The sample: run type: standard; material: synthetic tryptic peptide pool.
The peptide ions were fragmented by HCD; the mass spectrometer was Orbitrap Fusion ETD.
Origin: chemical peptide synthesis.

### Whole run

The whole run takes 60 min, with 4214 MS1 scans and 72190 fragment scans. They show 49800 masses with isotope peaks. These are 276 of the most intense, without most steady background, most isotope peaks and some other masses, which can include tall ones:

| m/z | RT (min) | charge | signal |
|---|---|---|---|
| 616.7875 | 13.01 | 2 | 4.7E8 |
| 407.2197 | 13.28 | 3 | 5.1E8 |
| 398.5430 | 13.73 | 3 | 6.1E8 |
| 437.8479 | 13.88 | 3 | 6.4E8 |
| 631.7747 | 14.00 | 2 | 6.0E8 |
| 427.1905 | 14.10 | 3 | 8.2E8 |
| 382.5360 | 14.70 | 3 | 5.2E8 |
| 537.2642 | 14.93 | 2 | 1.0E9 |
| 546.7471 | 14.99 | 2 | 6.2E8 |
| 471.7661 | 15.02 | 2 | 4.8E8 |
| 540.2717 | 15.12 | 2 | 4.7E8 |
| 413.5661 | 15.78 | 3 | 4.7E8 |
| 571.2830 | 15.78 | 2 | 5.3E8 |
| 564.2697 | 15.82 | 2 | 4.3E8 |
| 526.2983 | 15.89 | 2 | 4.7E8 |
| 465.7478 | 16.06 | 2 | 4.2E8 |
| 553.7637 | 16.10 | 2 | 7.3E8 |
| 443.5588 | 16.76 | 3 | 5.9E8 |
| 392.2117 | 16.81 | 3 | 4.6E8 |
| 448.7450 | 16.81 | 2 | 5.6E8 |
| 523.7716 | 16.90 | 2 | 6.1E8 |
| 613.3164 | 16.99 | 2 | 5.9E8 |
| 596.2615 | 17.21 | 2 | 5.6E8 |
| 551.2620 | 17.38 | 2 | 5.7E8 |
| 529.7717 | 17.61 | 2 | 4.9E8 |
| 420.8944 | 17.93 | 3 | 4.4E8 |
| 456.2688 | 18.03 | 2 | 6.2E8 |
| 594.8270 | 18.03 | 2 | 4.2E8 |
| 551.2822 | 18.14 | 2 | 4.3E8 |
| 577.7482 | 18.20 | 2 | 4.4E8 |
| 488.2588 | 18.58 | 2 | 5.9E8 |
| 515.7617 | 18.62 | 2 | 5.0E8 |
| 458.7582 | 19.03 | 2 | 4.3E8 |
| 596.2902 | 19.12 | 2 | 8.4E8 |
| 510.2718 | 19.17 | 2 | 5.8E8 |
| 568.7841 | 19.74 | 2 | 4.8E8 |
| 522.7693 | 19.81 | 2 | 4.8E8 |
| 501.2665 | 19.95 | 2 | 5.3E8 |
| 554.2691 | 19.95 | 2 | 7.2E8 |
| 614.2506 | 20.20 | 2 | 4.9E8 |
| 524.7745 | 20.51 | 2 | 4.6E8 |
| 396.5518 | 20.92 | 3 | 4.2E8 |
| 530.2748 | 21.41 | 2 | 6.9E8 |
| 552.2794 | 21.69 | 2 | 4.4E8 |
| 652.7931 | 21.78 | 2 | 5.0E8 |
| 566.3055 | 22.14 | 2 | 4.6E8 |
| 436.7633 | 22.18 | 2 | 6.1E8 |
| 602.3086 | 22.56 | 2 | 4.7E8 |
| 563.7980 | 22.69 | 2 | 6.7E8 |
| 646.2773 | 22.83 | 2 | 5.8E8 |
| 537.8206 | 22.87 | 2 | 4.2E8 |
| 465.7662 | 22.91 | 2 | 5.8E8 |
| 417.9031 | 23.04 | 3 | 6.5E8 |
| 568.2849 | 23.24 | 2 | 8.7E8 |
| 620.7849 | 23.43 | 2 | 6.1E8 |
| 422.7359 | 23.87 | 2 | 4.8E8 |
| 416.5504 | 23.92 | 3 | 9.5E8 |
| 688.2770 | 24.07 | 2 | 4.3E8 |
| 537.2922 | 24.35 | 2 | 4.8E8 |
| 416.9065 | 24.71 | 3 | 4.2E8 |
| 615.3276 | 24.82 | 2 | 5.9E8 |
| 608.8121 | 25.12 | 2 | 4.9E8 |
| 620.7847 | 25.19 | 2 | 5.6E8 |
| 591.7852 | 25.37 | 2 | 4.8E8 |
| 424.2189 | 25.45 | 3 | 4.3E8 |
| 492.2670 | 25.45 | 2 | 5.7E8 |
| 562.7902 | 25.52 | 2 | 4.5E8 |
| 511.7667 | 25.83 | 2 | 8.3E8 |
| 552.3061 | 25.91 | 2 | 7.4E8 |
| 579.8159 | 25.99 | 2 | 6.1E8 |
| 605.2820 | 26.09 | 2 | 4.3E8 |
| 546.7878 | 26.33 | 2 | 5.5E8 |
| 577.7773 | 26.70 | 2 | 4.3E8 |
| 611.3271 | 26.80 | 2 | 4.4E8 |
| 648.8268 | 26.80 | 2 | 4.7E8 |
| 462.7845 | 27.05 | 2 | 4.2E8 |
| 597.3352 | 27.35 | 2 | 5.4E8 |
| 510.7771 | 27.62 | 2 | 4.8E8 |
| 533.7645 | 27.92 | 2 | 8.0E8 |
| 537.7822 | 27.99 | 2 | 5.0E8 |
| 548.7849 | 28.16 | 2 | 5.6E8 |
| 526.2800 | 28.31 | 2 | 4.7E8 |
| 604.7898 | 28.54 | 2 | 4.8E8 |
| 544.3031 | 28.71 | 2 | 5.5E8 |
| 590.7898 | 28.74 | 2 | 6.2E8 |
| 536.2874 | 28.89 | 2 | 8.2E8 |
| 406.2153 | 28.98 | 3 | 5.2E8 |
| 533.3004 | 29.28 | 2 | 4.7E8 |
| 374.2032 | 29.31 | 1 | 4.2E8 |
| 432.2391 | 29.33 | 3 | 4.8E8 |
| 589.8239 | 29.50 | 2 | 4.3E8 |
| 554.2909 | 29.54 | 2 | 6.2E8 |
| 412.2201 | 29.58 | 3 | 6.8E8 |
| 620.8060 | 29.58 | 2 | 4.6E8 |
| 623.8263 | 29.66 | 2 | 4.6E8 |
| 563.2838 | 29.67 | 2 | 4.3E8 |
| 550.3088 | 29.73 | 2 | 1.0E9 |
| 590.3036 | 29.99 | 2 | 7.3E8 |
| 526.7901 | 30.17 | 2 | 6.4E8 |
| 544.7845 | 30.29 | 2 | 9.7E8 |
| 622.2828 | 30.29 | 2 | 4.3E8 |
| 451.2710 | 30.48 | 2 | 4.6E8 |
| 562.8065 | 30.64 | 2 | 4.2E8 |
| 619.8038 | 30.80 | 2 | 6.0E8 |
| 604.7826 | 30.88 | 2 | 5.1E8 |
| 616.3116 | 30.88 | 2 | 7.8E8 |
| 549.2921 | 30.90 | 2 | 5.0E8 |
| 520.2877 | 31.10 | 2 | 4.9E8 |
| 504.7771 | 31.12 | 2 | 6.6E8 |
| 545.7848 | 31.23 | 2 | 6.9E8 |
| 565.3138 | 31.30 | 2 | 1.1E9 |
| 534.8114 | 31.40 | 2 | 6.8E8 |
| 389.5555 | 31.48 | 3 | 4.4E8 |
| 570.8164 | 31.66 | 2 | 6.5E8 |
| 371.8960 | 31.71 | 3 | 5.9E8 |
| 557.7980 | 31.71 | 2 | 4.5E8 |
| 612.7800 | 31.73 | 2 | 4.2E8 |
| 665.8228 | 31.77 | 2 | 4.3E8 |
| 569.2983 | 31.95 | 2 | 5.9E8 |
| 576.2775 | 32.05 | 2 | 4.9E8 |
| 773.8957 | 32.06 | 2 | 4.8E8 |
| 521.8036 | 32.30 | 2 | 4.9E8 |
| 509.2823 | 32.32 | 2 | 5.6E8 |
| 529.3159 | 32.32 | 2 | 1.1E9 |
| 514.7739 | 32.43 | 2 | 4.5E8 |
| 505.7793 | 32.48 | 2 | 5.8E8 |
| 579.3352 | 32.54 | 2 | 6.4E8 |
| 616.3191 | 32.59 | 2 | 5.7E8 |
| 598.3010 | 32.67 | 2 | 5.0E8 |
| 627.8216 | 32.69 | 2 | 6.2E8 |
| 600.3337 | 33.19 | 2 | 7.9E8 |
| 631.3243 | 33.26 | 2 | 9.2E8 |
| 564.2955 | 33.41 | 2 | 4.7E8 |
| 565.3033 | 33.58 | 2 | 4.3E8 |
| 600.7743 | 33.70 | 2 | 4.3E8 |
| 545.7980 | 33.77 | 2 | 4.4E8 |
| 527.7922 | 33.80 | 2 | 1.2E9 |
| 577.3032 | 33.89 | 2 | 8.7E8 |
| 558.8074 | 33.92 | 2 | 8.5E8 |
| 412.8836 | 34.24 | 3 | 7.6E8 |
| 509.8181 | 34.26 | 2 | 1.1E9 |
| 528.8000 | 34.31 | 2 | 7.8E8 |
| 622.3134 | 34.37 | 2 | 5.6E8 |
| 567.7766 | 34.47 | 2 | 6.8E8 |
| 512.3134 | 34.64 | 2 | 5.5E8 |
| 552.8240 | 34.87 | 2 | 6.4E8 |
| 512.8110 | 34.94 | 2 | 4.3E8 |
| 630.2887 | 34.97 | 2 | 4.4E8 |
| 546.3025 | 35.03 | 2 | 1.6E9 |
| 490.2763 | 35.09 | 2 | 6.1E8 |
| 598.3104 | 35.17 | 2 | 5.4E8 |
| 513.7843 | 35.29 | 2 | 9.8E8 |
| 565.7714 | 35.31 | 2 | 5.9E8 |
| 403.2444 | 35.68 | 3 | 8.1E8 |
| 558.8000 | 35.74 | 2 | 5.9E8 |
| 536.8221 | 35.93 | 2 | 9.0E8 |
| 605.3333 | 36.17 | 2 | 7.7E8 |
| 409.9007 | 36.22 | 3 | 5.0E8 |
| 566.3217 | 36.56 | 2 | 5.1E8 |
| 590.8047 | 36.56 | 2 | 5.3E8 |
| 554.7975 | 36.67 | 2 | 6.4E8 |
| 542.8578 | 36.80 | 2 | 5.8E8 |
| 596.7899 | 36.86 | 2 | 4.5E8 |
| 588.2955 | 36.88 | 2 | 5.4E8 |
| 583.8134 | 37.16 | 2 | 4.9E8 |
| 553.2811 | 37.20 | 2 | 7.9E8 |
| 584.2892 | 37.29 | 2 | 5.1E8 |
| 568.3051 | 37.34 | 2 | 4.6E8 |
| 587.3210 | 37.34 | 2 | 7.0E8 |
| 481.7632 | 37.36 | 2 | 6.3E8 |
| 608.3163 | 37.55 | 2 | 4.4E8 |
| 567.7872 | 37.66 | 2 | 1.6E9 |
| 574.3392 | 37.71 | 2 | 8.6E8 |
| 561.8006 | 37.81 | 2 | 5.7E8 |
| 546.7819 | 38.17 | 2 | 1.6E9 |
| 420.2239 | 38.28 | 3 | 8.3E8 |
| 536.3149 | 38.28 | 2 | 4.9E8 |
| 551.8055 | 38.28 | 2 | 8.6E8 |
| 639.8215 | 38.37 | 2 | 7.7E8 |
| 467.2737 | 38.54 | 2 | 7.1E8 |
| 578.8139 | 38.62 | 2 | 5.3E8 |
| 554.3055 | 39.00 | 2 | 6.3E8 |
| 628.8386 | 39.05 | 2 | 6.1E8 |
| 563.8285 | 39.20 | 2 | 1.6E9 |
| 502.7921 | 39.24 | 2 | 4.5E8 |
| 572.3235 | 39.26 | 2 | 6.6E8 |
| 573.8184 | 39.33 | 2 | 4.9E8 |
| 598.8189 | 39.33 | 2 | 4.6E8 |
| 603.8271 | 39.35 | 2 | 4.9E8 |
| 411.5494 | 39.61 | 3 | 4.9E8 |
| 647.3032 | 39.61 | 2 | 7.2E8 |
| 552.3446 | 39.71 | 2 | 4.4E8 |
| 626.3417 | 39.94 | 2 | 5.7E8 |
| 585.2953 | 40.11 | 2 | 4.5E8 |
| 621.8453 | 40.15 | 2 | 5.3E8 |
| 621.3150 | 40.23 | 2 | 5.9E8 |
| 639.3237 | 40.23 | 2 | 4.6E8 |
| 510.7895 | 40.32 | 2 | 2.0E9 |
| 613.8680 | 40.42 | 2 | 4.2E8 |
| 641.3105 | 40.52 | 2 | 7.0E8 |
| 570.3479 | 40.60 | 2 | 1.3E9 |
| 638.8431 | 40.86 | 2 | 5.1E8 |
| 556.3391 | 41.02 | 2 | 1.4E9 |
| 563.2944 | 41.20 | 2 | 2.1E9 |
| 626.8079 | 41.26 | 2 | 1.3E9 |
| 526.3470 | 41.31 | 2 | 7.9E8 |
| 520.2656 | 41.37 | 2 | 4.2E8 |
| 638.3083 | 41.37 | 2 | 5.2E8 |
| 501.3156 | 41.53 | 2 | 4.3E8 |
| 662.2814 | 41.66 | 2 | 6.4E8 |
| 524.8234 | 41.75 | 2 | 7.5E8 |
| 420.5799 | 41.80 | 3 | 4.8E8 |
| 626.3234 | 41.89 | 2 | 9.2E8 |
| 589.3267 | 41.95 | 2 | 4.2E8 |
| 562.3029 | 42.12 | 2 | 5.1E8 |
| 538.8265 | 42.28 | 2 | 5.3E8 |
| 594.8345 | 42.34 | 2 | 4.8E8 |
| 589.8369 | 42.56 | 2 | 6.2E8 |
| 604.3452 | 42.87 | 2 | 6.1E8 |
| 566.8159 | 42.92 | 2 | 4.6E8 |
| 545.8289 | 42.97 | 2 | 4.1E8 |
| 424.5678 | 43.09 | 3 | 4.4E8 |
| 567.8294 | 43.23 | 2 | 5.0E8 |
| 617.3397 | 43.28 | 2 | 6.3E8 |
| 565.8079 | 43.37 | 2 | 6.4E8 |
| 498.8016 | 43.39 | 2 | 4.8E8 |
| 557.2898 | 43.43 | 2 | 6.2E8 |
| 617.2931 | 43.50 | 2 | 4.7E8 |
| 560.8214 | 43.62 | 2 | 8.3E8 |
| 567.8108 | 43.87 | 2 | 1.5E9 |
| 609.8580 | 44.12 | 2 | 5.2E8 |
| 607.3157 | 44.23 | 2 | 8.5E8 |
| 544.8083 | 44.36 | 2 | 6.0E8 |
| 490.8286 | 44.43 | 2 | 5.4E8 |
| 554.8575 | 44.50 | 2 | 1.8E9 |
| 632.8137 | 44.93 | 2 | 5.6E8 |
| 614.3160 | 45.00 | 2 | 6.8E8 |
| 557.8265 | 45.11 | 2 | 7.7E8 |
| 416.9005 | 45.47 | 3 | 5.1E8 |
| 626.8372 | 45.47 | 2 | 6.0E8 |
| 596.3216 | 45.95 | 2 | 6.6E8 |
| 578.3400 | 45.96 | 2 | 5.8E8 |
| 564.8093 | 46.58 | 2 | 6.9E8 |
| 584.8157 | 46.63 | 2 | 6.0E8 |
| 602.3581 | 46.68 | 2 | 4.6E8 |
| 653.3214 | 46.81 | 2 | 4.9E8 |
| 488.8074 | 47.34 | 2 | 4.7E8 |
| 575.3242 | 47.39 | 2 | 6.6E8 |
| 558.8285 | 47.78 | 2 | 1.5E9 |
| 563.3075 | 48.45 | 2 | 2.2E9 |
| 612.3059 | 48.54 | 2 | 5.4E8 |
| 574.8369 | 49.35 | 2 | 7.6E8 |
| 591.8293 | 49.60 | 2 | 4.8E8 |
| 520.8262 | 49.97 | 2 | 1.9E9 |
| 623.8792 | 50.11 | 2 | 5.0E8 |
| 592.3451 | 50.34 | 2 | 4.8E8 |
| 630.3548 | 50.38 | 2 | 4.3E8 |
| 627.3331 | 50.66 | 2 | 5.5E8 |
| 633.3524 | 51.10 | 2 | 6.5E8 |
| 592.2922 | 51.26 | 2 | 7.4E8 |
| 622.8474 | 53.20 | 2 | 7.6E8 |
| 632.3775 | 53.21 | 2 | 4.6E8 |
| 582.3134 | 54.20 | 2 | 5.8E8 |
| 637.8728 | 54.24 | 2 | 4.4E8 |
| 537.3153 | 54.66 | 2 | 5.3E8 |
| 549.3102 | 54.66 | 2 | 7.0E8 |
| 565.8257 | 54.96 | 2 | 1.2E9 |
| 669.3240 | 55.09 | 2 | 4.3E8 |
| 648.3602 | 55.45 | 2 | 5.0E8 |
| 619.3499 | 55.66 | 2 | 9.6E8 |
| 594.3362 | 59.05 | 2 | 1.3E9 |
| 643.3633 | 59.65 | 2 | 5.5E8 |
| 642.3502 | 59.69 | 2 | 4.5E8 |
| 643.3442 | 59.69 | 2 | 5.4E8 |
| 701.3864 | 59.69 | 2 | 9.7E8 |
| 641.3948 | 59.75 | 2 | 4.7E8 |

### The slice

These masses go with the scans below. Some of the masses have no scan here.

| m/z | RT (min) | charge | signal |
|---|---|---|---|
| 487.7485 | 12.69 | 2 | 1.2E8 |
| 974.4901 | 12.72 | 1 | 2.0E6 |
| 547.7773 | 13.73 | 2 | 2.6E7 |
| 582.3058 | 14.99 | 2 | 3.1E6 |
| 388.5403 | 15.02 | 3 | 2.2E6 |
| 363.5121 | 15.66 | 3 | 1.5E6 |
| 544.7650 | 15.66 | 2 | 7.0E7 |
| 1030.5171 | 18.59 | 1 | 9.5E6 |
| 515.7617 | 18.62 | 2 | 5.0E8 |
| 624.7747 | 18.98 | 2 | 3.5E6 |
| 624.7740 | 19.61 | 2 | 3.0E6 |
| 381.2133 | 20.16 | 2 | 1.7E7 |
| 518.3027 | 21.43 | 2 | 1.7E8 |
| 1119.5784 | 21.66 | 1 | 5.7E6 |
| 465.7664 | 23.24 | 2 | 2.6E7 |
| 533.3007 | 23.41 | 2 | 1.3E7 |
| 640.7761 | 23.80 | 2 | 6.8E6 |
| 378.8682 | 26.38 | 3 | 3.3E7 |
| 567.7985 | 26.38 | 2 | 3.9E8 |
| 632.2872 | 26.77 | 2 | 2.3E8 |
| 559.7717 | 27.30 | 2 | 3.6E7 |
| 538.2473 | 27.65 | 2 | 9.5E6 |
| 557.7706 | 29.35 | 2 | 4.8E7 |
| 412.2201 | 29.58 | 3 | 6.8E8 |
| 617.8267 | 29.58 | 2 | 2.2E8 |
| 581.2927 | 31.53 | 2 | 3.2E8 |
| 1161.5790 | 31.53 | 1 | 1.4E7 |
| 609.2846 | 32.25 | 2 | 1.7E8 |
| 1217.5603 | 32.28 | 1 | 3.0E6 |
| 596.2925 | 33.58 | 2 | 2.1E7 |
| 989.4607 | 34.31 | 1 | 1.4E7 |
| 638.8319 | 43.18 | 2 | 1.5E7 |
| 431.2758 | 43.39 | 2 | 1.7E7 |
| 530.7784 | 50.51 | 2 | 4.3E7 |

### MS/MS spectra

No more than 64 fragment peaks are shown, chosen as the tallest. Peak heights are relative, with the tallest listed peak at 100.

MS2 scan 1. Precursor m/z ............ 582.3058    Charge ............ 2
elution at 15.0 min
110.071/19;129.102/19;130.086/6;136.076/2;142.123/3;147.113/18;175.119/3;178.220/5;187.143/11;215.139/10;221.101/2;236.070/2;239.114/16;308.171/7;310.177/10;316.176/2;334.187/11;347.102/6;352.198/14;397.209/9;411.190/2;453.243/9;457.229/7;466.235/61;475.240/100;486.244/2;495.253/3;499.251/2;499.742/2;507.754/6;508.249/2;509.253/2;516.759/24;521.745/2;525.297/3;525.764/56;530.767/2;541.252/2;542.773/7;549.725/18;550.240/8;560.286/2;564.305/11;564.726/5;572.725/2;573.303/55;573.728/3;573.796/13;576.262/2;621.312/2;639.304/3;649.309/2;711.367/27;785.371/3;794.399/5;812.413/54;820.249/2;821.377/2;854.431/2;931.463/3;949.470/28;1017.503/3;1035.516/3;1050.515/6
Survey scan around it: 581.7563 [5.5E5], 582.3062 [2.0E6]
Sequence: ITHTGEKSYK
Conf.: 99%
Ions assigned:
147.113: y1+ +K
310.177: y2+ +Y
397.209: y3+ +S
525.297: y4+ +K
711.367: y6+ +GE
812.413: y7+ +T
949.470: y8+ +H
475.240: y8++
1050.515: y9+ +T
525.764: y9++
215.139: b2+ +IT
352.198: b3+ +H
453.243: b4+ +T
639.304: b6+ +GE
854.431: b8+ +KS
1017.503: b9+ +Y
509.253: b9++
129.102: y1-H2O+
130.086: y1-NH3+
794.399: y7-H2O+
931.463: y8-H2O+
466.235: y8-H2O++
516.759: y9-H2O++
334.187: b3-H2O+
187.143: a2+
573.303: precursor-H2O++
573.796: precursor-NH3++
221.101: TH-H2O internal
239.114: TH internal
110.071: immonium H
136.076: immonium Y

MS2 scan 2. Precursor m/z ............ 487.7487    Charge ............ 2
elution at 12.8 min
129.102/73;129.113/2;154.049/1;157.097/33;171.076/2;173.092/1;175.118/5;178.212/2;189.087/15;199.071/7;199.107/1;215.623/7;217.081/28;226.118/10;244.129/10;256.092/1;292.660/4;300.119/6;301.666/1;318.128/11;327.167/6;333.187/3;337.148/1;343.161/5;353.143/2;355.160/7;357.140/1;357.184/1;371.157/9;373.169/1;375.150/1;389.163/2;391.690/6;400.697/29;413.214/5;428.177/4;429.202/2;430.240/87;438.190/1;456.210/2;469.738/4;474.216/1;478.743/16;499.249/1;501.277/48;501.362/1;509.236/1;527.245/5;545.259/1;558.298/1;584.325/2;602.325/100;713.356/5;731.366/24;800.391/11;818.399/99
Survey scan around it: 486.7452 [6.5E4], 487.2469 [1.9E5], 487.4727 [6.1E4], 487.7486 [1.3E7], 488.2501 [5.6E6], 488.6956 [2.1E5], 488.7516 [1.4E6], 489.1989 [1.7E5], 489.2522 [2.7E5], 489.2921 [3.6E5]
Sequence: GVSETAPASR
Conf.: 99%
Ions assigned:
175.118: y1+ +R
333.187: y3+ +AS
430.240: y4+ +P
501.277: y5+ +A
602.325: y6+ +T
301.666: y6++
731.366: y7+ +E
818.399: y8+ +S
157.097: b2+ +GV
244.129: b3+ +S
373.169: b4+ +E
474.216: b5+ +T
545.259: b6+ +A
413.214: y4-NH3+
292.660: y6-H2O++
357.184: y7-H2O++
400.697: y8-H2O++
226.118: b3-H2O+
355.160: b4-H2O+
456.210: b5-H2O+
527.245: b6-H2O+
129.102: a2+
478.743: precursor-H2O++
173.092: TA internal
189.087: SE-CO internal
199.071: SE-H2O internal
217.081: SE internal
300.119: SET-H2O internal
318.128: SET internal
327.167: APAS internal
389.163: SETA internal
129.113: immonium R

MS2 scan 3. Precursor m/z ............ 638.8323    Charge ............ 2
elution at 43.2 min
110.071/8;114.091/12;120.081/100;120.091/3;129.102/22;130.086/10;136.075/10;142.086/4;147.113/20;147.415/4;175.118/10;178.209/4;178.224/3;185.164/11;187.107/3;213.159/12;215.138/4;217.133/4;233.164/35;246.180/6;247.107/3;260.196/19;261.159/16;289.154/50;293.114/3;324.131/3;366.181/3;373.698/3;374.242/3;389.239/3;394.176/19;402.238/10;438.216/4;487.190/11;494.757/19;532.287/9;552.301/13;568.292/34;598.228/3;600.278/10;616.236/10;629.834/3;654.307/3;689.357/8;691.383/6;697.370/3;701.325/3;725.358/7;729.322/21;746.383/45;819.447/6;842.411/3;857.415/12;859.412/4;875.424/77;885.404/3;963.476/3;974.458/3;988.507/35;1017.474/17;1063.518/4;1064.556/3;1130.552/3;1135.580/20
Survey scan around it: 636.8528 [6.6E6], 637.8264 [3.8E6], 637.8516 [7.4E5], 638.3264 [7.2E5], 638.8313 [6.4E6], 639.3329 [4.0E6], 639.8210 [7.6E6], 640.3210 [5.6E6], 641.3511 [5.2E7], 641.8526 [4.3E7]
Sequence: (ac)-VFIEGHYELK
Conf.: 85%
Other possibilities: anything else, probability 15%
Ions assigned:
147.113: y1+ +K
260.196: y2+ +L
389.239: y3+ +E
552.301: y4+ +Y
689.357: y5+ +H
746.383: y6+ +G
373.698: y6++
875.424: y7+ +E
438.216: y7++
988.507: y8+ +I
494.757: y8++
1135.580: y9+ +F
568.292: y9++
142.086: b1+ +(ac)-V
289.154: b2+ +F
402.238: b3+ +I
725.358: b6+ +EGH
1017.474: b8+ +YE
1130.552: b9+ +L
129.102: y1-H2O+
130.086: y1-NH3+
857.415: y7-H2O+
114.091: a1+
261.159: a2+
374.242: a3+
697.370: a6+
293.114: YE internal
324.131: EGH internal
487.190: EGHY internal
110.071: immonium H
120.081: immonium F
136.075: immonium Y

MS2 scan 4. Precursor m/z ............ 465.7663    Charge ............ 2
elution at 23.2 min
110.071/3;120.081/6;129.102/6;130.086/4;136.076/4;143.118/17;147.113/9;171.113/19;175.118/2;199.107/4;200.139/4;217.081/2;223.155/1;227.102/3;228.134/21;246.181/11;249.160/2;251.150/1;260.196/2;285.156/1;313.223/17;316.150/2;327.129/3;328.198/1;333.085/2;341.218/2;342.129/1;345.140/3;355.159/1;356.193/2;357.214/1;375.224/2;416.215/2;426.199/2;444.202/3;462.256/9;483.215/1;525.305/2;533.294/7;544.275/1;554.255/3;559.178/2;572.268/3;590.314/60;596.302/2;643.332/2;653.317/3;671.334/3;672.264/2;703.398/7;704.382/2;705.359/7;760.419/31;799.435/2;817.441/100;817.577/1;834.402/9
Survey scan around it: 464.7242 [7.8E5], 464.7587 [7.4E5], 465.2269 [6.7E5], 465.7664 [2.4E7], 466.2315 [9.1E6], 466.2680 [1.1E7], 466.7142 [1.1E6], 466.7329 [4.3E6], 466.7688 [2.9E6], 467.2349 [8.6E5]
Sequence: IGGIGASEVK
Conf.: 99%
Ions assigned:
147.113: y1+ +K
246.181: y2+ +V
375.224: y3+ +E
462.256: y4+ +S
533.294: y5+ +A
590.314: y6+ +G
703.398: y7+ +I
760.419: y8+ +G
817.441: y9+ +G
171.113: b2+ +IG
228.134: b3+ +G
341.218: b4+ +I
129.102: y1-H2O+
130.086: y1-NH3+
357.214: y3-H2O+
799.435: y9-H2O+
143.118: a2+
200.139: a3+
313.223: a4+
217.081: SE internal
285.156: GGIG internal
316.150: SEV internal
345.140: GASE internal

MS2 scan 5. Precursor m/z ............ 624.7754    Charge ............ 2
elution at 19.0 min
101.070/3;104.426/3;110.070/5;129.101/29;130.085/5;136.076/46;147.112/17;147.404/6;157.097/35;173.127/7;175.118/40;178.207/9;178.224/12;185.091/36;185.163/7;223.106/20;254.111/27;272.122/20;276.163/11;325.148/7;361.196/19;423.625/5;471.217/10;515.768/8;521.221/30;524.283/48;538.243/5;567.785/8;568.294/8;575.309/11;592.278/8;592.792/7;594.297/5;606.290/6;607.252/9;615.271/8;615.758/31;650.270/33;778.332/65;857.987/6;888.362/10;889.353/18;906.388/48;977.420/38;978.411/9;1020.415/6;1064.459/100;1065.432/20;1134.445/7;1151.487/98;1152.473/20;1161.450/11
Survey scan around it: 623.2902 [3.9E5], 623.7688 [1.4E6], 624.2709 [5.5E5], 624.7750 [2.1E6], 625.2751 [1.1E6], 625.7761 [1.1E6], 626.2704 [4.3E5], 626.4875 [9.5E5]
Sequence: PSSAQQEC(cam)WR
Conf.: 99%
Ions assigned:
175.118: y1+ +R
361.196: y2+ +W
521.221: y3+ +C(cam)
650.270: y4+ +E
778.332: y5+ +Q
906.388: y6+ +Q
977.420: y7+ +A
1064.459: y8+ +S
1151.487: y9+ +S
185.091: b2+ +PS
272.122: b3+ +S
471.217: b5+ +AQ
888.362: b8+ +QEC(cam)
889.353: y6-NH3+
1134.445: y9-NH3+
254.111: b3-H2O+
325.148: b4-H2O+
157.097: a2+
615.758: precursor-H2O++
101.070: immonium Q
978.411: y7+ isotope
1152.473: y9+ isotope

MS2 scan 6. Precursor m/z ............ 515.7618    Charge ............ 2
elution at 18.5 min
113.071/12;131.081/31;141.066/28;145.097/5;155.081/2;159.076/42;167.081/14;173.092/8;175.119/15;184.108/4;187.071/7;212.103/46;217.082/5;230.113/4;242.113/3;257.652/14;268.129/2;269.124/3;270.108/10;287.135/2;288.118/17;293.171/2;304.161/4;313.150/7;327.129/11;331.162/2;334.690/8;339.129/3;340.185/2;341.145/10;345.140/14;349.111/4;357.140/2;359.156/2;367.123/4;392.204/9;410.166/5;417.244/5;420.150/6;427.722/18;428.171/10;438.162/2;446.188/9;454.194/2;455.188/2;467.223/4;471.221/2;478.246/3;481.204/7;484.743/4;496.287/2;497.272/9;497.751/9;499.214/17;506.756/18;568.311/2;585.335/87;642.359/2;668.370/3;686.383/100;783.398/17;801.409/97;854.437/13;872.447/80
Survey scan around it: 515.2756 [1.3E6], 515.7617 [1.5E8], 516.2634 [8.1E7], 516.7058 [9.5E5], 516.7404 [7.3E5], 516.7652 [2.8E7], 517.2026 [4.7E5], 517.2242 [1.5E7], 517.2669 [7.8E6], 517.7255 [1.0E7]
Sequence: GTADTAPLER
Conf.: 99%
Ions assigned:
175.119: y1+ +R
304.161: y2+ +E
417.244: y3+ +L
585.335: y5+ +AP
293.171: y5++
686.383: y6+ +T
801.409: y7+ +D
872.447: y8+ +A
159.076: b2+ +GT
230.113: b3+ +A
345.140: b4+ +D
446.188: b5+ +T
287.135: y2-NH3+
496.287: y4-H2O+
497.272: y4-NH3+
568.311: y5-NH3+
668.370: y6-H2O+
334.690: y6-H2O++
783.398: y7-H2O+
392.204: y7-H2O++
854.437: y8-H2O+
427.722: y8-H2O++
478.246: y9-H2O++
141.066: b2-H2O+
212.103: b3-H2O+
327.129: b4-H2O+
499.214: b6-H2O+
131.081: a2+
506.756: precursor-H2O++
145.097: TA-CO internal
155.081: TA-H2O internal
173.092: TA internal
187.071: AD internal
217.082: DT internal
270.108: TAD-H2O internal
288.118: TAD internal
340.185: PLE internal
359.156: ADTA internal

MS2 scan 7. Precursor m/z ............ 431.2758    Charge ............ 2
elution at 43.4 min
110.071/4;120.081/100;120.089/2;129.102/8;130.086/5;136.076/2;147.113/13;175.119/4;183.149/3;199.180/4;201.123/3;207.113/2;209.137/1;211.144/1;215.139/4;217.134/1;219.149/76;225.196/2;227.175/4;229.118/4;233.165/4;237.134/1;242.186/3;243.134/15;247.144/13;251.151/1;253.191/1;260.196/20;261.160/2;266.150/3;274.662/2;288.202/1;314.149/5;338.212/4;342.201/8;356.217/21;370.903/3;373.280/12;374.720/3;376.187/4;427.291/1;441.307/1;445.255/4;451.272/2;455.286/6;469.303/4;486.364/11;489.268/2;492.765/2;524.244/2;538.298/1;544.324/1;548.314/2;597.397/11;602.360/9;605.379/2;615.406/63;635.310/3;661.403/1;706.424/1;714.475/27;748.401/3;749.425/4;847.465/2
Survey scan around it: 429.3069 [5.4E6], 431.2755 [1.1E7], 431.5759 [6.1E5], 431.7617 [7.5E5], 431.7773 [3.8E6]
Sequence: FVELLLK
Conf.: 99%
Ions assigned:
147.113: y1+ +K
260.196: y2+ +L
373.280: y3+ +L
486.364: y4+ +L
615.406: y5+ +E
714.475: y6+ +V
247.144: b2+ +FV
376.187: b3+ +E
489.268: b4+ +L
602.360: b5+ +L
129.102: y1-H2O+
130.086: y1-NH3+
242.186: y2-H2O+
597.397: y5-H2O+
219.149: a2+
199.180: LL-CO internal
201.123: VE-CO internal
215.139: EL-CO internal
227.175: LL internal
229.118: VE internal
243.134: EL internal
338.212: ELL-H2O internal
342.201: VEL internal
356.217: ELL internal
455.286: VELL internal
469.303: ELLL internal
120.081: immonium F

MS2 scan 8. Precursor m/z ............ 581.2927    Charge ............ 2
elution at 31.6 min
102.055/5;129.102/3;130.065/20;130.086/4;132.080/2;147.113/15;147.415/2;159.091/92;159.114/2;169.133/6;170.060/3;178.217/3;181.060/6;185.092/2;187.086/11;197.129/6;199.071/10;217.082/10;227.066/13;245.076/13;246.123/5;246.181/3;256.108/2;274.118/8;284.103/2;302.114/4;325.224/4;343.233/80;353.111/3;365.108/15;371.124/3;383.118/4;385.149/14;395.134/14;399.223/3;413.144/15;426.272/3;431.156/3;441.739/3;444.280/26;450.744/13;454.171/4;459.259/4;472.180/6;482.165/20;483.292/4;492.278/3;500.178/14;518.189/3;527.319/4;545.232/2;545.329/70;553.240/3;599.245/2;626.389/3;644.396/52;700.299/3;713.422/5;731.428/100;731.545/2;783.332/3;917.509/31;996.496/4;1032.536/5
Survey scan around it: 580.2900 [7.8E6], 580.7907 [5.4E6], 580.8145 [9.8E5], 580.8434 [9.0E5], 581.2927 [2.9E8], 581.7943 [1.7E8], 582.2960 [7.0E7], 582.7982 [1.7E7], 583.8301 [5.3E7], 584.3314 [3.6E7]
Sequence: EDWSVTTPVK
Conf.: 99%
Ions assigned:
147.113: y1+ +K
246.181: y2+ +V
343.233: y3+ +P
444.280: y4+ +T
545.329: y5+ +T
644.396: y6+ +V
731.428: y7+ +S
917.509: y8+ +W
459.259: y8++
1032.536: y9+ +D
245.076: b2+ +ED
431.156: b3+ +W
518.189: b4+ +S
129.102: y1-H2O+
130.086: y1-NH3+
325.224: y3-H2O+
426.272: y4-H2O+
527.319: y5-H2O+
626.389: y6-H2O+
713.422: y7-H2O+
450.744: y8-NH3++
227.066: b2-H2O+
413.144: b3-H2O+
500.178: b4-H2O+
599.245: b5-H2O+
700.299: b6-H2O+
102.055: a1+
217.082: a2+
169.133: PV-CO internal
197.129: PV internal
246.123: WS-CO internal
256.108: WS-H2O internal
274.118: WS internal
302.114: DW internal
399.223: VTTP internal
159.091: immonium W

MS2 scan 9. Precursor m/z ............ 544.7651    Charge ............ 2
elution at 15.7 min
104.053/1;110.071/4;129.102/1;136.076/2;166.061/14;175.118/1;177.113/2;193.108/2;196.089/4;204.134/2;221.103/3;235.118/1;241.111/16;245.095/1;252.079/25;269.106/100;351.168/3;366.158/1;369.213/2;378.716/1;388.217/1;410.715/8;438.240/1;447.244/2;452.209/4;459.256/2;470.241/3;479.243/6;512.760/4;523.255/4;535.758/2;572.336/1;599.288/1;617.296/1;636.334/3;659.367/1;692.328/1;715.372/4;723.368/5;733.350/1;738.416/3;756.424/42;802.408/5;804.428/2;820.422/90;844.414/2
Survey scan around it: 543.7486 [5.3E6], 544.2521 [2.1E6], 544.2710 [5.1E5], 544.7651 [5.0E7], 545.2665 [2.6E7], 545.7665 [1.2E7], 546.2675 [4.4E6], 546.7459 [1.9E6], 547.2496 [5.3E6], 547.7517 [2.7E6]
Sequence: MHPSLATM(ox)GK
Conf.: 99%
Ions assigned:
204.134: y2+ +GK
351.168: y3+ +M(ox)
452.209: y4+ +T
523.255: y5+ +A
636.334: y6+ +L
723.368: y7+ +S
820.422: y8+ +P
410.715: y8++
479.243: y9++ +H
269.106: b2+ +MH
366.158: b3+ +P
129.102: y1-H2O+
388.217: y4-CH4SO+
459.256: y5-CH4SO+
572.336: y6-CH4SO+
659.367: y7-CH4SO+
756.424: y8-CH4SO+
802.408: y8-H2O+
378.716: y8-CH4SO++
447.244: y9-CH4SO++
470.241: y9-H2O++
241.111: a2+
512.760: precursor-CH4SO++
535.758: precursor-H2O++
235.118: HP internal
369.213: PSLA internal
617.296: PSLATM(ox) internal
104.053: immonium M
110.071: immonium H

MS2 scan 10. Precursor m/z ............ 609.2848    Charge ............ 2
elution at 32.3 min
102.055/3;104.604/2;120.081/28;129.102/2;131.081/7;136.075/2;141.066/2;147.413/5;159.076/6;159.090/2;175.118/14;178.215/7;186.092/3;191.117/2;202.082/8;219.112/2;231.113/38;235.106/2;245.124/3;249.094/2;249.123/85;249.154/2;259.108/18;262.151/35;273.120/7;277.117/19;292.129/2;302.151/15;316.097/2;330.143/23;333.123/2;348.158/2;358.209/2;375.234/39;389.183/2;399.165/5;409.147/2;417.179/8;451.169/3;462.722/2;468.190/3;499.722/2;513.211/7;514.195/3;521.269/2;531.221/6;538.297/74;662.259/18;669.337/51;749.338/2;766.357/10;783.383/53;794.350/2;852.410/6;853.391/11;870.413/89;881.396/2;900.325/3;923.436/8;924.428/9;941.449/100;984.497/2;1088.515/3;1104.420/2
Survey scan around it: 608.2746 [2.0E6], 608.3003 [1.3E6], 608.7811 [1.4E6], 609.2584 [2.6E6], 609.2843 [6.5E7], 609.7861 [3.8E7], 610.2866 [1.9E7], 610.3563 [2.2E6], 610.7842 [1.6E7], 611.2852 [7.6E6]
Sequence: EFASNMYLSR
Conf.: 99%
Ions assigned:
175.118: y1+ +R
262.151: y2+ +S
375.234: y3+ +L
538.297: y4+ +Y
669.337: y5+ +M
783.383: y6+ +N
870.413: y7+ +S
941.449: y8+ +A
1088.515: y9+ +F
277.117: b2+ +EF
348.158: b3+ +A
245.124: y2-NH3+
358.209: y3-NH3+
521.269: y4-NH3+
766.357: y6-NH3+
852.410: y7-H2O+
853.391: y7-NH3+
923.436: y8-H2O+
924.428: y8-NH3+
259.108: b2-H2O+
330.143: b3-H2O+
417.179: b4-H2O+
531.221: b5-H2O+
662.259: b6-H2O+
102.055: a1+
249.123: a2+
131.081: AS-CO internal
141.066: AS-H2O internal
159.076: AS internal
191.117: FA-CO internal
202.082: SN internal
219.112: FA internal
273.120: ASN internal
333.123: SNM internal
409.147: NMY internal
120.081: immonium F
136.075: immonium Y

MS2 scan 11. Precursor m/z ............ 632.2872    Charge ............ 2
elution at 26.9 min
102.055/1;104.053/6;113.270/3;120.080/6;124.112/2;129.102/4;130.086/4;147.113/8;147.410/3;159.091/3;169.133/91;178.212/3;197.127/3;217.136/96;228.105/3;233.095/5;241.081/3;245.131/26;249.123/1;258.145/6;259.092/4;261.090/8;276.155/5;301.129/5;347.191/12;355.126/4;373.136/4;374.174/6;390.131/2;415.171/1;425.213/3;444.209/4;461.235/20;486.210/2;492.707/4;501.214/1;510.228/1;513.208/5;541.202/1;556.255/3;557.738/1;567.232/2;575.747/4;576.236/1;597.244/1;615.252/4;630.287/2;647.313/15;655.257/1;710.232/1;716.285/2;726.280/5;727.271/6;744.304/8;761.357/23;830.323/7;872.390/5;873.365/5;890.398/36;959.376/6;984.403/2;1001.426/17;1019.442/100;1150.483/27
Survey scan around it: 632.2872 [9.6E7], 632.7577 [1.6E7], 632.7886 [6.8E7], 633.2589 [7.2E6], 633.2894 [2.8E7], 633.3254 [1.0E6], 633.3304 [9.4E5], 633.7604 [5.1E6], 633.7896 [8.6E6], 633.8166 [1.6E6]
Sequence: LMEENWNAEK
Conf.: 99%
Ions assigned:
147.113: y1+ +K
276.155: y2+ +E
347.191: y3+ +A
461.235: y4+ +N
647.313: y5+ +W
761.357: y6+ +N
890.398: y7+ +E
1019.442: y8+ +E
510.228: y8++
1150.483: y9+ +M
575.747: y9++
245.131: b2+ +LM
374.174: b3+ +E
129.102: y1-H2O+
130.086: y1-NH3+
258.145: y2-H2O+
444.209: y4-NH3+
630.287: y5-NH3+
872.390: y7-H2O+
873.365: y7-NH3+
1001.426: y8-H2O+
501.214: y8-H2O++
567.232: y9-NH3++
217.136: a2+
233.095: ME-CO internal
241.081: EE-H2O internal
259.092: EE internal
261.090: ME internal
301.129: NW internal
355.126: EEN-H2O internal
373.136: EEN internal
390.131: MEE internal
415.171: NWN internal
486.210: NWNA internal
102.055: immonium E
104.053: immonium M
159.091: immonium W

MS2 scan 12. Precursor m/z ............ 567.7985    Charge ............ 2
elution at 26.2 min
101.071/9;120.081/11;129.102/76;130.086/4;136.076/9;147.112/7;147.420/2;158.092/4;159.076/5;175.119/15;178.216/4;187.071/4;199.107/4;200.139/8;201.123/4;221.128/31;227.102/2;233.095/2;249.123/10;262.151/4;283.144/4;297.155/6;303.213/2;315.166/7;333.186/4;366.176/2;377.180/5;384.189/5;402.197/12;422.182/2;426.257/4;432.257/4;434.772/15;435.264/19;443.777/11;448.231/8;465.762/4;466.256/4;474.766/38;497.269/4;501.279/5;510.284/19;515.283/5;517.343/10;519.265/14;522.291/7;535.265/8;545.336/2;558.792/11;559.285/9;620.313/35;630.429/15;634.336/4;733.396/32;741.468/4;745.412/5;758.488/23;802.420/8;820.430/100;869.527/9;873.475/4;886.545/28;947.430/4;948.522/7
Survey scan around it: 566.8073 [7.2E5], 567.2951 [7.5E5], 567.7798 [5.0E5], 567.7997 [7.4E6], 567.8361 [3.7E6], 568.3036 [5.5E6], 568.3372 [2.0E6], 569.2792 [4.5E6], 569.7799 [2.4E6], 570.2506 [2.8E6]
Sequence: DAKSLTAWSR
Conf.: 99%
Ions assigned:
175.119: y1+ +R
262.151: y2+ +S
448.231: y3+ +W
519.265: y4+ +A
620.313: y5+ +T
733.396: y6+ +L
820.430: y7+ +S
948.522: y8+ +K
474.766: y8++
510.284: y9++ +A
187.071: b2+ +DA
315.166: b3+ +K
402.197: b4+ +S
515.283: b5+ +L
158.092: y1-NH3+
802.420: y7-H2O+
465.762: y8-H2O++
466.256: y8-NH3++
501.279: y9-H2O++
297.155: b3-H2O+
384.189: b4-H2O+
497.269: b5-H2O+
159.076: a2+
558.792: precursor-H2O++
559.285: precursor-NH3++
200.139: AK internal
201.123: SL internal
Probable co-eluting peptide: EMQEALVSAR [z=2] - y3+ 333.186, y4+ 432.257, y5+ 545.336, y7+ 745.412, y8+ 873.475

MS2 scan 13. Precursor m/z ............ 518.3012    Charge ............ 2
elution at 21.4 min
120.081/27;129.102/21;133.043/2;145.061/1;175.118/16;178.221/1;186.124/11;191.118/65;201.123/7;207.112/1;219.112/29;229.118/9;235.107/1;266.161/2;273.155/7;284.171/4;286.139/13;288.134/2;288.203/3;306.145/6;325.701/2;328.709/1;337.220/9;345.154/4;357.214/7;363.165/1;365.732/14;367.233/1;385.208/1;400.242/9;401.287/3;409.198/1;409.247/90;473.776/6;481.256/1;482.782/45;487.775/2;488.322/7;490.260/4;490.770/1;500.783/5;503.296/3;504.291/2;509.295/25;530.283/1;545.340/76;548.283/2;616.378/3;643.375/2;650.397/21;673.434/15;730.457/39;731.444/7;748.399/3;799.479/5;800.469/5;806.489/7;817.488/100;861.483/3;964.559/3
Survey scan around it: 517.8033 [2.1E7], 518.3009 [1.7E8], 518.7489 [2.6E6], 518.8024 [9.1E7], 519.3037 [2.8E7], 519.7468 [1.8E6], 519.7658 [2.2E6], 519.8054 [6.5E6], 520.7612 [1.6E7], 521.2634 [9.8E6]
Sequence: AFSGKGSLIR
Conf.: 99%
Ions assigned:
175.118: y1+ +R
288.203: y2+ +I
401.287: y3+ +L
488.322: y4+ +S
545.340: y5+ +G
673.434: y6+ +K
337.220: y6++
730.457: y7+ +G
365.732: y7++
817.488: y8+ +S
409.247: y8++
964.559: y9+ +F
482.782: y9++
219.112: b2+ +AF
306.145: b3+ +S
363.165: b4+ +G
548.283: b6+ +KG
748.399: b8+ +SL
861.483: b9+ +I
328.709: y6-NH3++
799.479: y8-H2O+
800.469: y8-NH3+
400.242: y8-H2O++
473.776: y9-H2O++
288.134: b3-H2O+
345.154: b4-H2O+
191.118: a2+
509.295: precursor-H2O++
145.061: SG internal
186.124: GK internal
201.123: SL internal
207.112: FS-CO internal
235.107: FS internal
273.155: SGK internal
120.081: immonium F
Probable co-eluting peptide: VEGVPVAVHK [z=2] - b2+ 229.118, y2+ 284.171, b3+ 286.139, b4+ 385.208, y6+ 650.397, y8+ 806.489

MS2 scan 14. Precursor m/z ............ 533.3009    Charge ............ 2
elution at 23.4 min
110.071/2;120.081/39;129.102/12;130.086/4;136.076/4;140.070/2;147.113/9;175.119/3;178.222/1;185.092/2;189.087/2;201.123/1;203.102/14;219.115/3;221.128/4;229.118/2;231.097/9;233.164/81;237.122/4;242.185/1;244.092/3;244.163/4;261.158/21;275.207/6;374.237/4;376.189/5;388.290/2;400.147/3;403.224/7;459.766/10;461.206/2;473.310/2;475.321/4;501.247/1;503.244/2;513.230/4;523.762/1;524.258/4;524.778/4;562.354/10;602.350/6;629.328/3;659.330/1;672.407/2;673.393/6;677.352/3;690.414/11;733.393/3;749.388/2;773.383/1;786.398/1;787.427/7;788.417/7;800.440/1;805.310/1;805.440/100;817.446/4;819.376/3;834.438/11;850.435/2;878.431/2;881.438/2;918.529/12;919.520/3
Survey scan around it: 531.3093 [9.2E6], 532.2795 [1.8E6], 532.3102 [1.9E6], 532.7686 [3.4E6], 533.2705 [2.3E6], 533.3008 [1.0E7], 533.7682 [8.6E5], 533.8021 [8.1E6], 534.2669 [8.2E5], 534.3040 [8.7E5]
Sequence: FIDQSSLKK
Conf.: 99%
Ions assigned:
147.113: y1+ +K
275.207: y2+ +K
388.290: y3+ +L
475.321: y4+ +S
562.354: y5+ +S
690.414: y6+ +Q
805.440: y7+ +D
403.224: y7++
918.529: y8+ +I
459.766: y8++
261.158: b2+ +FI
376.189: b3+ +D
129.102: y1-H2O+
130.086: y1-NH3+
672.407: y6-H2O+
673.393: y6-NH3+
787.427: y7-H2O+
788.417: y7-NH3+
773.383: b7-H2O+
233.164: a2+
201.123: SL internal
229.118: ID internal
242.185: LK internal
244.092: DQ internal
120.081: immonium F
919.520: y8+ isotope

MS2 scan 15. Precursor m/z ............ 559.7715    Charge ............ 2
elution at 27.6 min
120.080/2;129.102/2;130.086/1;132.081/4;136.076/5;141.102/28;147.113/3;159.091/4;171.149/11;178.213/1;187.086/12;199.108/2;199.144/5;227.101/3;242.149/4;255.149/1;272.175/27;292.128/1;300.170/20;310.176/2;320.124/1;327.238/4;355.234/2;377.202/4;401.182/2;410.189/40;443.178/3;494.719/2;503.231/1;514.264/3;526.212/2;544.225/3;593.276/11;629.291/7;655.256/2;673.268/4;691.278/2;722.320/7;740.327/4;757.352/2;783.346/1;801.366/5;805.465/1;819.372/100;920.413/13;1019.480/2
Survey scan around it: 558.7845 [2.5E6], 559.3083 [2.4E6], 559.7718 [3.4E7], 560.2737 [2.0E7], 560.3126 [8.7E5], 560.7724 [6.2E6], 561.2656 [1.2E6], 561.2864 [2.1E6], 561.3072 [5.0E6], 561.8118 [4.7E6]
Sequence: LWPESETEK
Conf.: 99%
Ions assigned:
147.113: y1+ +K
377.202: y3+ +TE
593.276: y5+ +SE
722.320: y6+ +E
819.372: y7+ +P
410.189: y7++
503.231: y8++ +W
300.170: b2+ +LW
129.102: y1-H2O+
130.086: y1-NH3+
801.366: y7-H2O+
401.182: y7-H2O++
494.719: y8-NH3++
272.175: a2+
199.108: PE-CO internal
227.101: PE internal
443.178: PESE internal
544.225: PESET internal
673.268: PESETE internal
159.091: immonium W

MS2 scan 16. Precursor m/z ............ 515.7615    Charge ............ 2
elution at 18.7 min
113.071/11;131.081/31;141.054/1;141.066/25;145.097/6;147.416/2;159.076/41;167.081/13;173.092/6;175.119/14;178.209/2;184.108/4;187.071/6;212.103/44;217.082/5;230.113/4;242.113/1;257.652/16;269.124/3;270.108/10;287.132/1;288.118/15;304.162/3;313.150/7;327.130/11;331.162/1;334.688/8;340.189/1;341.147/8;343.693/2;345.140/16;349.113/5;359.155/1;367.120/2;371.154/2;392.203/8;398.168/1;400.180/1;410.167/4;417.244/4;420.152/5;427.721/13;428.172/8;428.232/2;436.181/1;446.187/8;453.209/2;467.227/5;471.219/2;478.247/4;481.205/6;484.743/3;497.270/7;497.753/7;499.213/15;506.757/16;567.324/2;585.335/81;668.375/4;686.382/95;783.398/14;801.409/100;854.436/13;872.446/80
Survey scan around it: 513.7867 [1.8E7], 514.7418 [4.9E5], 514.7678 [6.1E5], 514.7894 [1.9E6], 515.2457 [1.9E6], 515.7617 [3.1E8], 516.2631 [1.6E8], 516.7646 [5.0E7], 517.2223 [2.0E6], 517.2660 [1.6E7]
Same precursor as scan 6 and at about the same time. The peaks in common include scan 6's b5+, y1+, y2+, y3+, y5+, y6+, y7+ and y8+.
Sequence: GTADTAPLER
Conf.: 99%
Ions assigned:
175.119: y1+ +R
304.162: y2+ +E
417.244: y3+ +L
585.335: y5+ +AP
686.382: y6+ +T
343.693: y6++
801.409: y7+ +D
872.446: y8+ +A
159.076: b2+ +GT
230.113: b3+ +A
345.140: b4+ +D
446.187: b5+ +T
287.132: y2-NH3+
497.270: y4-NH3+
567.324: y5-H2O+
668.375: y6-H2O+
334.688: y6-H2O++
783.398: y7-H2O+
392.203: y7-H2O++
854.436: y8-H2O+
427.721: y8-H2O++
478.247: y9-H2O++
141.066: b2-H2O+
212.103: b3-H2O+
327.130: b4-H2O+
428.172: b5-H2O+
499.213: b6-H2O+
131.081: a2+
506.757: precursor-H2O++
145.097: TA-CO internal
173.092: TA internal
187.071: AD internal
217.082: DT internal
270.108: TAD-H2O internal
288.118: TAD internal
340.189: PLE internal
359.155: ADTA internal

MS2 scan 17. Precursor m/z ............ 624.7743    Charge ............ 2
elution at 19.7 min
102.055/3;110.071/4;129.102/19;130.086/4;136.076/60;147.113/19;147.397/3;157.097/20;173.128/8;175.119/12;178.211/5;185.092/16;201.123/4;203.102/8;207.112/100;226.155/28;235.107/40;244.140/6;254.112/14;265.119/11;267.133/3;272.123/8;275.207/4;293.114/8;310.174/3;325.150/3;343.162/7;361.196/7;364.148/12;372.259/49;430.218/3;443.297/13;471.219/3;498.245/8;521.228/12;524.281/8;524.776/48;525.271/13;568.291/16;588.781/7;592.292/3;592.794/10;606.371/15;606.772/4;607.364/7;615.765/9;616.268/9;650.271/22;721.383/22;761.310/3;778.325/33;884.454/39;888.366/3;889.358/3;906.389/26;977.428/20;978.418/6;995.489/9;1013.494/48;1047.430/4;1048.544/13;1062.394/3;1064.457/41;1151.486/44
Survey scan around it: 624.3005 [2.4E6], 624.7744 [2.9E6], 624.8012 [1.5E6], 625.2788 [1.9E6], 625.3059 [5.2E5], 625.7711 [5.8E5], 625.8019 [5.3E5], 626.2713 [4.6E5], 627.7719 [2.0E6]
Same precursor as scan 5. Shared peaks include that scan's y2+, y3+, y4+, y5+, y6+, y7+, y8+ and y9+.
Sequence: PSSAQQEC(cam)WR
Conf.: 99%
Ions assigned:
175.119: y1+ +R
361.196: y2+ +W
521.228: y3+ +C(cam)
650.271: y4+ +E
778.325: y5+ +Q
906.389: y6+ +Q
977.428: y7+ +A
1064.457: y8+ +S
1151.486: y9+ +S
185.092: b2+ +PS
272.123: b3+ +S
343.162: b4+ +A
471.219: b5+ +Q
761.310: y5-NH3+
889.358: y6-NH3+
1047.430: y8-NH3+
254.112: b3-H2O+
325.150: b4-H2O+
157.097: a2+
615.765: precursor-H2O++
616.268: precursor-NH3++
102.055: immonium E
978.418: y7+ isotope

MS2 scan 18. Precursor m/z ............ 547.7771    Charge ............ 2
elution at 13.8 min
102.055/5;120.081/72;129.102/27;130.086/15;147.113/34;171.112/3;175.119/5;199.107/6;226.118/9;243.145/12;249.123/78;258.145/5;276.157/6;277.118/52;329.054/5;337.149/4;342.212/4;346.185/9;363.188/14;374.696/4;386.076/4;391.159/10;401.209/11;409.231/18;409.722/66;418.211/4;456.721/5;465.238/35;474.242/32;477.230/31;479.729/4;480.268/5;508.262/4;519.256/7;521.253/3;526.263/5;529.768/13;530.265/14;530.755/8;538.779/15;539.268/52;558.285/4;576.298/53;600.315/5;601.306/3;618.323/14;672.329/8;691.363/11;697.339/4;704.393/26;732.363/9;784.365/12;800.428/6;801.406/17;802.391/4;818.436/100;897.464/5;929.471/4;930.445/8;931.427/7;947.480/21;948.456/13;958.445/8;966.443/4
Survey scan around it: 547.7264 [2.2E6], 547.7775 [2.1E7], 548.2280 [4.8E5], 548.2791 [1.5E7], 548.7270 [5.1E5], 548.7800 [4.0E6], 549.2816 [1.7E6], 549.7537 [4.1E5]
Sequence: FENKVNSEK
Conf.: 99%
Ions assigned:
147.113: y1+ +K
276.157: y2+ +E
363.188: y3+ +S
477.230: y4+ +N
576.298: y5+ +V
704.393: y6+ +K
818.436: y7+ +N
409.722: y7++
947.480: y8+ +E
474.242: y8++
277.118: b2+ +FE
391.159: b3+ +N
519.256: b4+ +K
618.323: b5+ +V
732.363: b6+ +N
129.102: y1-H2O+
130.086: y1-NH3+
258.145: y2-H2O+
558.285: y5-H2O+
800.428: y7-H2O+
929.471: y8-H2O+
465.238: y8-H2O++
600.315: b5-H2O+
249.123: a2+
539.268: precursor-NH3++
243.145: NK internal
342.212: NKV internal
102.055: immonium E
120.081: immonium F

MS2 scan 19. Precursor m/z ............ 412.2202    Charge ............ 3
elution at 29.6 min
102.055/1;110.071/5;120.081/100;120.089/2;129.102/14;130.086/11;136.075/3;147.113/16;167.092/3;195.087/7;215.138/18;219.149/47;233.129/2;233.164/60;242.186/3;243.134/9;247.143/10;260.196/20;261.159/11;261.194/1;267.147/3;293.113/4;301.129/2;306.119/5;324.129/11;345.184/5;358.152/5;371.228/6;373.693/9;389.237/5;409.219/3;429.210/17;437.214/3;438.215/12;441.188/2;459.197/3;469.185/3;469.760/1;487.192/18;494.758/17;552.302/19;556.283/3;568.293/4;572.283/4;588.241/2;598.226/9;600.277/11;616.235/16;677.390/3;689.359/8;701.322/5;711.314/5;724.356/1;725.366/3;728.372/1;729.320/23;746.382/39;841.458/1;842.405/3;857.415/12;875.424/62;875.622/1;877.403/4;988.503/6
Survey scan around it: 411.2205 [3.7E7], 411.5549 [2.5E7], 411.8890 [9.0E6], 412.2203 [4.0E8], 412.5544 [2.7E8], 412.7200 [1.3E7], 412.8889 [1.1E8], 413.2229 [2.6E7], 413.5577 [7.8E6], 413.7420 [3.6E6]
Against scan 3, this peptide measures about 42.01 Da lighter. The peaks in common include that scan's y5+, y6+, y6++, y7+, y7++, y8+, y8++ and y9++. Shifted by that mass: that scan's b2+ to 247.143.
Sequence: VFIEGHYELK
Conf.: 99%
Ions assigned:
147.113: y1+ +K
260.196: y2+ +L
389.237: y3+ +E
552.302: y4+ +Y
689.359: y5+ +H
345.184: y5++
746.382: y6+ +G
373.693: y6++
875.424: y7+ +E
438.215: y7++
988.503: y8+ +I
494.758: y8++
568.293: y9++ +F
247.143: b2+ +VF
129.102: y1-H2O+
130.086: y1-NH3+
242.186: y2-H2O+
371.228: y3-H2O+
728.372: y6-H2O+
857.415: y7-H2O+
429.210: y7-H2O++
219.149: a2+
167.092: GH-CO internal
195.087: GH internal
215.138: IE-CO internal
233.164: FI-CO internal
243.134: IE internal
261.159: FI internal
293.113: YE internal
301.129: HY internal
306.119: EGH-H2O internal
324.129: EGH internal
358.152: GHY internal
437.214: IEGH internal
487.192: EGHY internal
102.055: immonium E
110.071: immonium H
120.081: immonium F
136.075: immonium Y

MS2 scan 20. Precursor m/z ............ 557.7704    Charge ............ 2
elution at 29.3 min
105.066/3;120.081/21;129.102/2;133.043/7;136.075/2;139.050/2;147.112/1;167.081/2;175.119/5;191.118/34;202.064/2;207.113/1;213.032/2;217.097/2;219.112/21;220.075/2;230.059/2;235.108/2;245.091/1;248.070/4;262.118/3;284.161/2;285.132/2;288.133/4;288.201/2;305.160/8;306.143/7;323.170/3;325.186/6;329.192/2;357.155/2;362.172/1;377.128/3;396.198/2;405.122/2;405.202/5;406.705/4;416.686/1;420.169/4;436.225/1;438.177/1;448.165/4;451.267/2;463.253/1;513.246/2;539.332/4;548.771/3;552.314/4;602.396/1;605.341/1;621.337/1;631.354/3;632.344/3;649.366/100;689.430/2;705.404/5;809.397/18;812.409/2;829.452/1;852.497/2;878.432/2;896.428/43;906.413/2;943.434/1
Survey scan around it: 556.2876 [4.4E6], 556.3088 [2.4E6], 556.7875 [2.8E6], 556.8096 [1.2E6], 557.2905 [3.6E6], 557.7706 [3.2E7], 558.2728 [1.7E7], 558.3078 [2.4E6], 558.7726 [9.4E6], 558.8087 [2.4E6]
Sequence: AFSC(cam)PTYLR
Conf.: 99%
Ions assigned:
175.119: y1+ +R
288.201: y2+ +L
451.267: y3+ +Y
552.314: y4+ +T
649.366: y5+ +P
325.186: y5++
809.397: y6+ +C(cam)
405.202: y6++
896.428: y7+ +S
219.112: b2+ +AF
306.143: b3+ +S
631.354: y5-H2O+
632.344: y5-NH3+
396.198: y6-H2O++
513.246: y8-H2O++
288.133: b3-H2O+
448.165: b4-H2O+
191.118: a2+
207.113: FS-CO internal
217.097: FS-H2O internal
220.075: SC(cam)-CO internal
230.059: SC(cam)-H2O internal
235.108: FS internal
248.070: SC(cam) internal
362.172: PTY internal
120.081: immonium F
133.043: immonium C(cam)
136.075: immonium Y

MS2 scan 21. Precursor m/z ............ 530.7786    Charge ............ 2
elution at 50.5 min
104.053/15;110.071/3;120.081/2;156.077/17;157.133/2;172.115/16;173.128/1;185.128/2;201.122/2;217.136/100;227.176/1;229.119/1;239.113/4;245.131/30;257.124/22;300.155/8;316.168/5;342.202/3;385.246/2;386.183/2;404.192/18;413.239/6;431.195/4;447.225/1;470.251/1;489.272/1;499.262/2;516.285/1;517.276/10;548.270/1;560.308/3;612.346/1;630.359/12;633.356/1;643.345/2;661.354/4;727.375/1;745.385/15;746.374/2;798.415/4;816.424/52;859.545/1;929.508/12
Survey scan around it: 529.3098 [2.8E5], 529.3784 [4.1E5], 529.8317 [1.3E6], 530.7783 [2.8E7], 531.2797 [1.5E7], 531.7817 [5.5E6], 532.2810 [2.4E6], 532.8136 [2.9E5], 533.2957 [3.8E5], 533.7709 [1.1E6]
Sequence: MLADLLFTH
Conf.: 99%
Ions assigned:
156.077: y1+ +H
257.124: y2+ +T
404.192: y3+ +F
517.276: y4+ +L
630.359: y5+ +L
745.385: y6+ +D
816.424: y7+ +A
929.508: y8+ +L
245.131: b2+ +ML
316.168: b3+ +A
431.195: b4+ +D
239.113: y2-H2O+
386.183: y3-H2O+
499.262: y4-H2O+
612.346: y5-H2O+
727.375: y6-H2O+
798.415: y7-H2O+
217.136: a2+
157.133: LA-CO internal
185.128: LA internal
201.122: DL-CO internal
227.176: LL internal
229.119: DL internal
300.155: LAD internal
342.202: DLL internal
413.239: LADL internal
489.272: DLLF internal
104.053: immonium M
110.071: immonium H
120.081: immonium F

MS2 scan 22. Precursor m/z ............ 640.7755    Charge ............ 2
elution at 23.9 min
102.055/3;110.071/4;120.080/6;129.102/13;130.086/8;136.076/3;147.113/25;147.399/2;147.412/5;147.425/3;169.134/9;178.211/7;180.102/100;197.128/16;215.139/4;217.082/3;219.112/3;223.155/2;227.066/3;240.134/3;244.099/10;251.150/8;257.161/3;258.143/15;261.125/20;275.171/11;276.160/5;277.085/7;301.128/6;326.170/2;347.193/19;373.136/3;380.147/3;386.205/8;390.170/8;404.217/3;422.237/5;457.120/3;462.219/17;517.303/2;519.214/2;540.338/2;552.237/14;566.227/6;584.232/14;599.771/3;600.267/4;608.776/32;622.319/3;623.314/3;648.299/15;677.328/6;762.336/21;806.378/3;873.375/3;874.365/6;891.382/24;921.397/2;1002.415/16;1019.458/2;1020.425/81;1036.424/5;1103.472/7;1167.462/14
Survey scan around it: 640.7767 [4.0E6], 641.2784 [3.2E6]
Against scan 11, this peptide measures about 16.98 Da heavier. The peaks in common include that scan's y1+, y2+ and y3+. Shifted by that mass, divided by the ion's charge: scan 11's y9+ to 1167.462, y9++ to 584.232.
Sequence: LM(ox)EENWN(deam)AEK
Conf.: 99%
Ions assigned:
147.113: y1+ +K
276.160: y2+ +E
347.193: y3+ +A
462.219: y4+ +N(deam)
648.299: y5+ +W
762.336: y6+ +N
891.382: y7+ +E
1020.425: y8+ +E
1167.462: y9+ +M(ox)
584.232: y9++
261.125: b2+ +LM(ox)
390.170: b3+ +E
519.214: b4+ +E
129.102: y1-H2O+
130.086: y1-NH3+
258.143: y2-H2O+
873.375: y7-H2O+
874.365: y7-NH3+
1002.415: y8-H2O+
1103.472: y9-CH4SO+
552.237: y9-CH4SO++
197.128: b2-CH4SO+
326.170: b3-CH4SO+
608.776: precursor-CH4SO++
277.085: M(ox)E internal
301.128: NW internal
373.136: EEN internal
102.055: immonium E

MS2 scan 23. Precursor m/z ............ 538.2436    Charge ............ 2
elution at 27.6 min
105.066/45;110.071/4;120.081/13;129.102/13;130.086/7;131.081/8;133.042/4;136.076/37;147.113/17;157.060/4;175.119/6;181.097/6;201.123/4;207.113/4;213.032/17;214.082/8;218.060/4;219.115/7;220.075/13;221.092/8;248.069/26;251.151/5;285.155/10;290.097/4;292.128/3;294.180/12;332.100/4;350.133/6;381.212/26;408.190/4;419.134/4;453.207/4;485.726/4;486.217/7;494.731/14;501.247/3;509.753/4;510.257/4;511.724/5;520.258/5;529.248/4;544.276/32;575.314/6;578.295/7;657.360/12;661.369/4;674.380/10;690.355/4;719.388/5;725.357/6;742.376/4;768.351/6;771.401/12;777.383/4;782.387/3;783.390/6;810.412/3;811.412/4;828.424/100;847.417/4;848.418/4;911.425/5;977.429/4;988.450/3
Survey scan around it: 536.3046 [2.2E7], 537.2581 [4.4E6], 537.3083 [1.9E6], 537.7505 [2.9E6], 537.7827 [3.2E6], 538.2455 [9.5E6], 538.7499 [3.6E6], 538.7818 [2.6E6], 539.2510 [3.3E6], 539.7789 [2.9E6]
Sequence: SC(cam)GNIYSFK
Conf.: 90%
Ions assigned:
147.113: y1+ +K
294.180: y2+ +F
381.212: y3+ +S
544.276: y4+ +Y
657.360: y5+ +I
771.401: y6+ +N
828.424: y7+ +G
988.450: y8+ +C(cam)
494.731: y8++
248.069: b2+ +SC(cam)
419.134: b4+ +GN
129.102: y1-H2O+
130.086: y1-NH3+
810.412: y7-H2O+
485.726: y8-H2O++
486.217: y8-NH3++
220.075: a2+
218.060: C(cam)G internal
285.155: GNI internal
332.100: C(cam)GN internal
120.081: immonium F
133.042: immonium C(cam)
136.076: immonium Y

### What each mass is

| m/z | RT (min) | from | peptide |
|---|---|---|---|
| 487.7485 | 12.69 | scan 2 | GVSETAPASR |
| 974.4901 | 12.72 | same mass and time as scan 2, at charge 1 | GVSETAPASR |
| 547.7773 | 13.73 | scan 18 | FENKVNSEK |
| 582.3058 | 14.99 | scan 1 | ITHTGEKSYK |
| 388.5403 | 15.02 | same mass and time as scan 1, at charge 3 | ITHTGEKSYK |
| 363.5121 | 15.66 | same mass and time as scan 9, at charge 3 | MHPSLATM(ox)GK |
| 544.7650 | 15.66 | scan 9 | MHPSLATM(ox)GK |
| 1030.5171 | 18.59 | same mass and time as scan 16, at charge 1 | GTADTAPLER |
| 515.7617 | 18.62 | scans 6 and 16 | GTADTAPLER |
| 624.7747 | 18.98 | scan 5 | PSSAQQEC(cam)WR |
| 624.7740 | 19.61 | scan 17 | PSSAQQEC(cam)WR |
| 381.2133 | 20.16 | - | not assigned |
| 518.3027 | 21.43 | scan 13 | AFSGKGSLIR |
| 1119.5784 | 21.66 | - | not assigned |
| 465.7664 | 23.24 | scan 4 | IGGIGASEVK |
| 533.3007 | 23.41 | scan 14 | FIDQSSLKK |
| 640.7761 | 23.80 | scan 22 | LM(ox)EENWN(deam)AEK |
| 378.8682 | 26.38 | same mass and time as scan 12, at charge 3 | DAKSLTAWSR |
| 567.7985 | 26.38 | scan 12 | DAKSLTAWSR |
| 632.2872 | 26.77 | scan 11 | LMEENWNAEK |
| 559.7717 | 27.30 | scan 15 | LWPESETEK |
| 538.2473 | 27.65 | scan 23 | SC(cam)GNIYSFK |
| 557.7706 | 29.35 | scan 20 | AFSC(cam)PTYLR |
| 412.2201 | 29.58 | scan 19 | VFIEGHYELK |
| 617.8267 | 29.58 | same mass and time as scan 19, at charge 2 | VFIEGHYELK |
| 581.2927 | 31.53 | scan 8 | EDWSVTTPVK |
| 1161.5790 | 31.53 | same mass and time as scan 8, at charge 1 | EDWSVTTPVK |
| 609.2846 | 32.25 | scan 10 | EFASNMYLSR |
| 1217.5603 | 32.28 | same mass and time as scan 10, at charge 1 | EFASNMYLSR |
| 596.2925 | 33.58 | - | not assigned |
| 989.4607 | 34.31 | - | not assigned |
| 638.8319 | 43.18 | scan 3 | (ac)-VFIEGHYELK |
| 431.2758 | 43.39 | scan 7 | FVELLLK |
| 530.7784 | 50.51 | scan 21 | MLADLLFTH |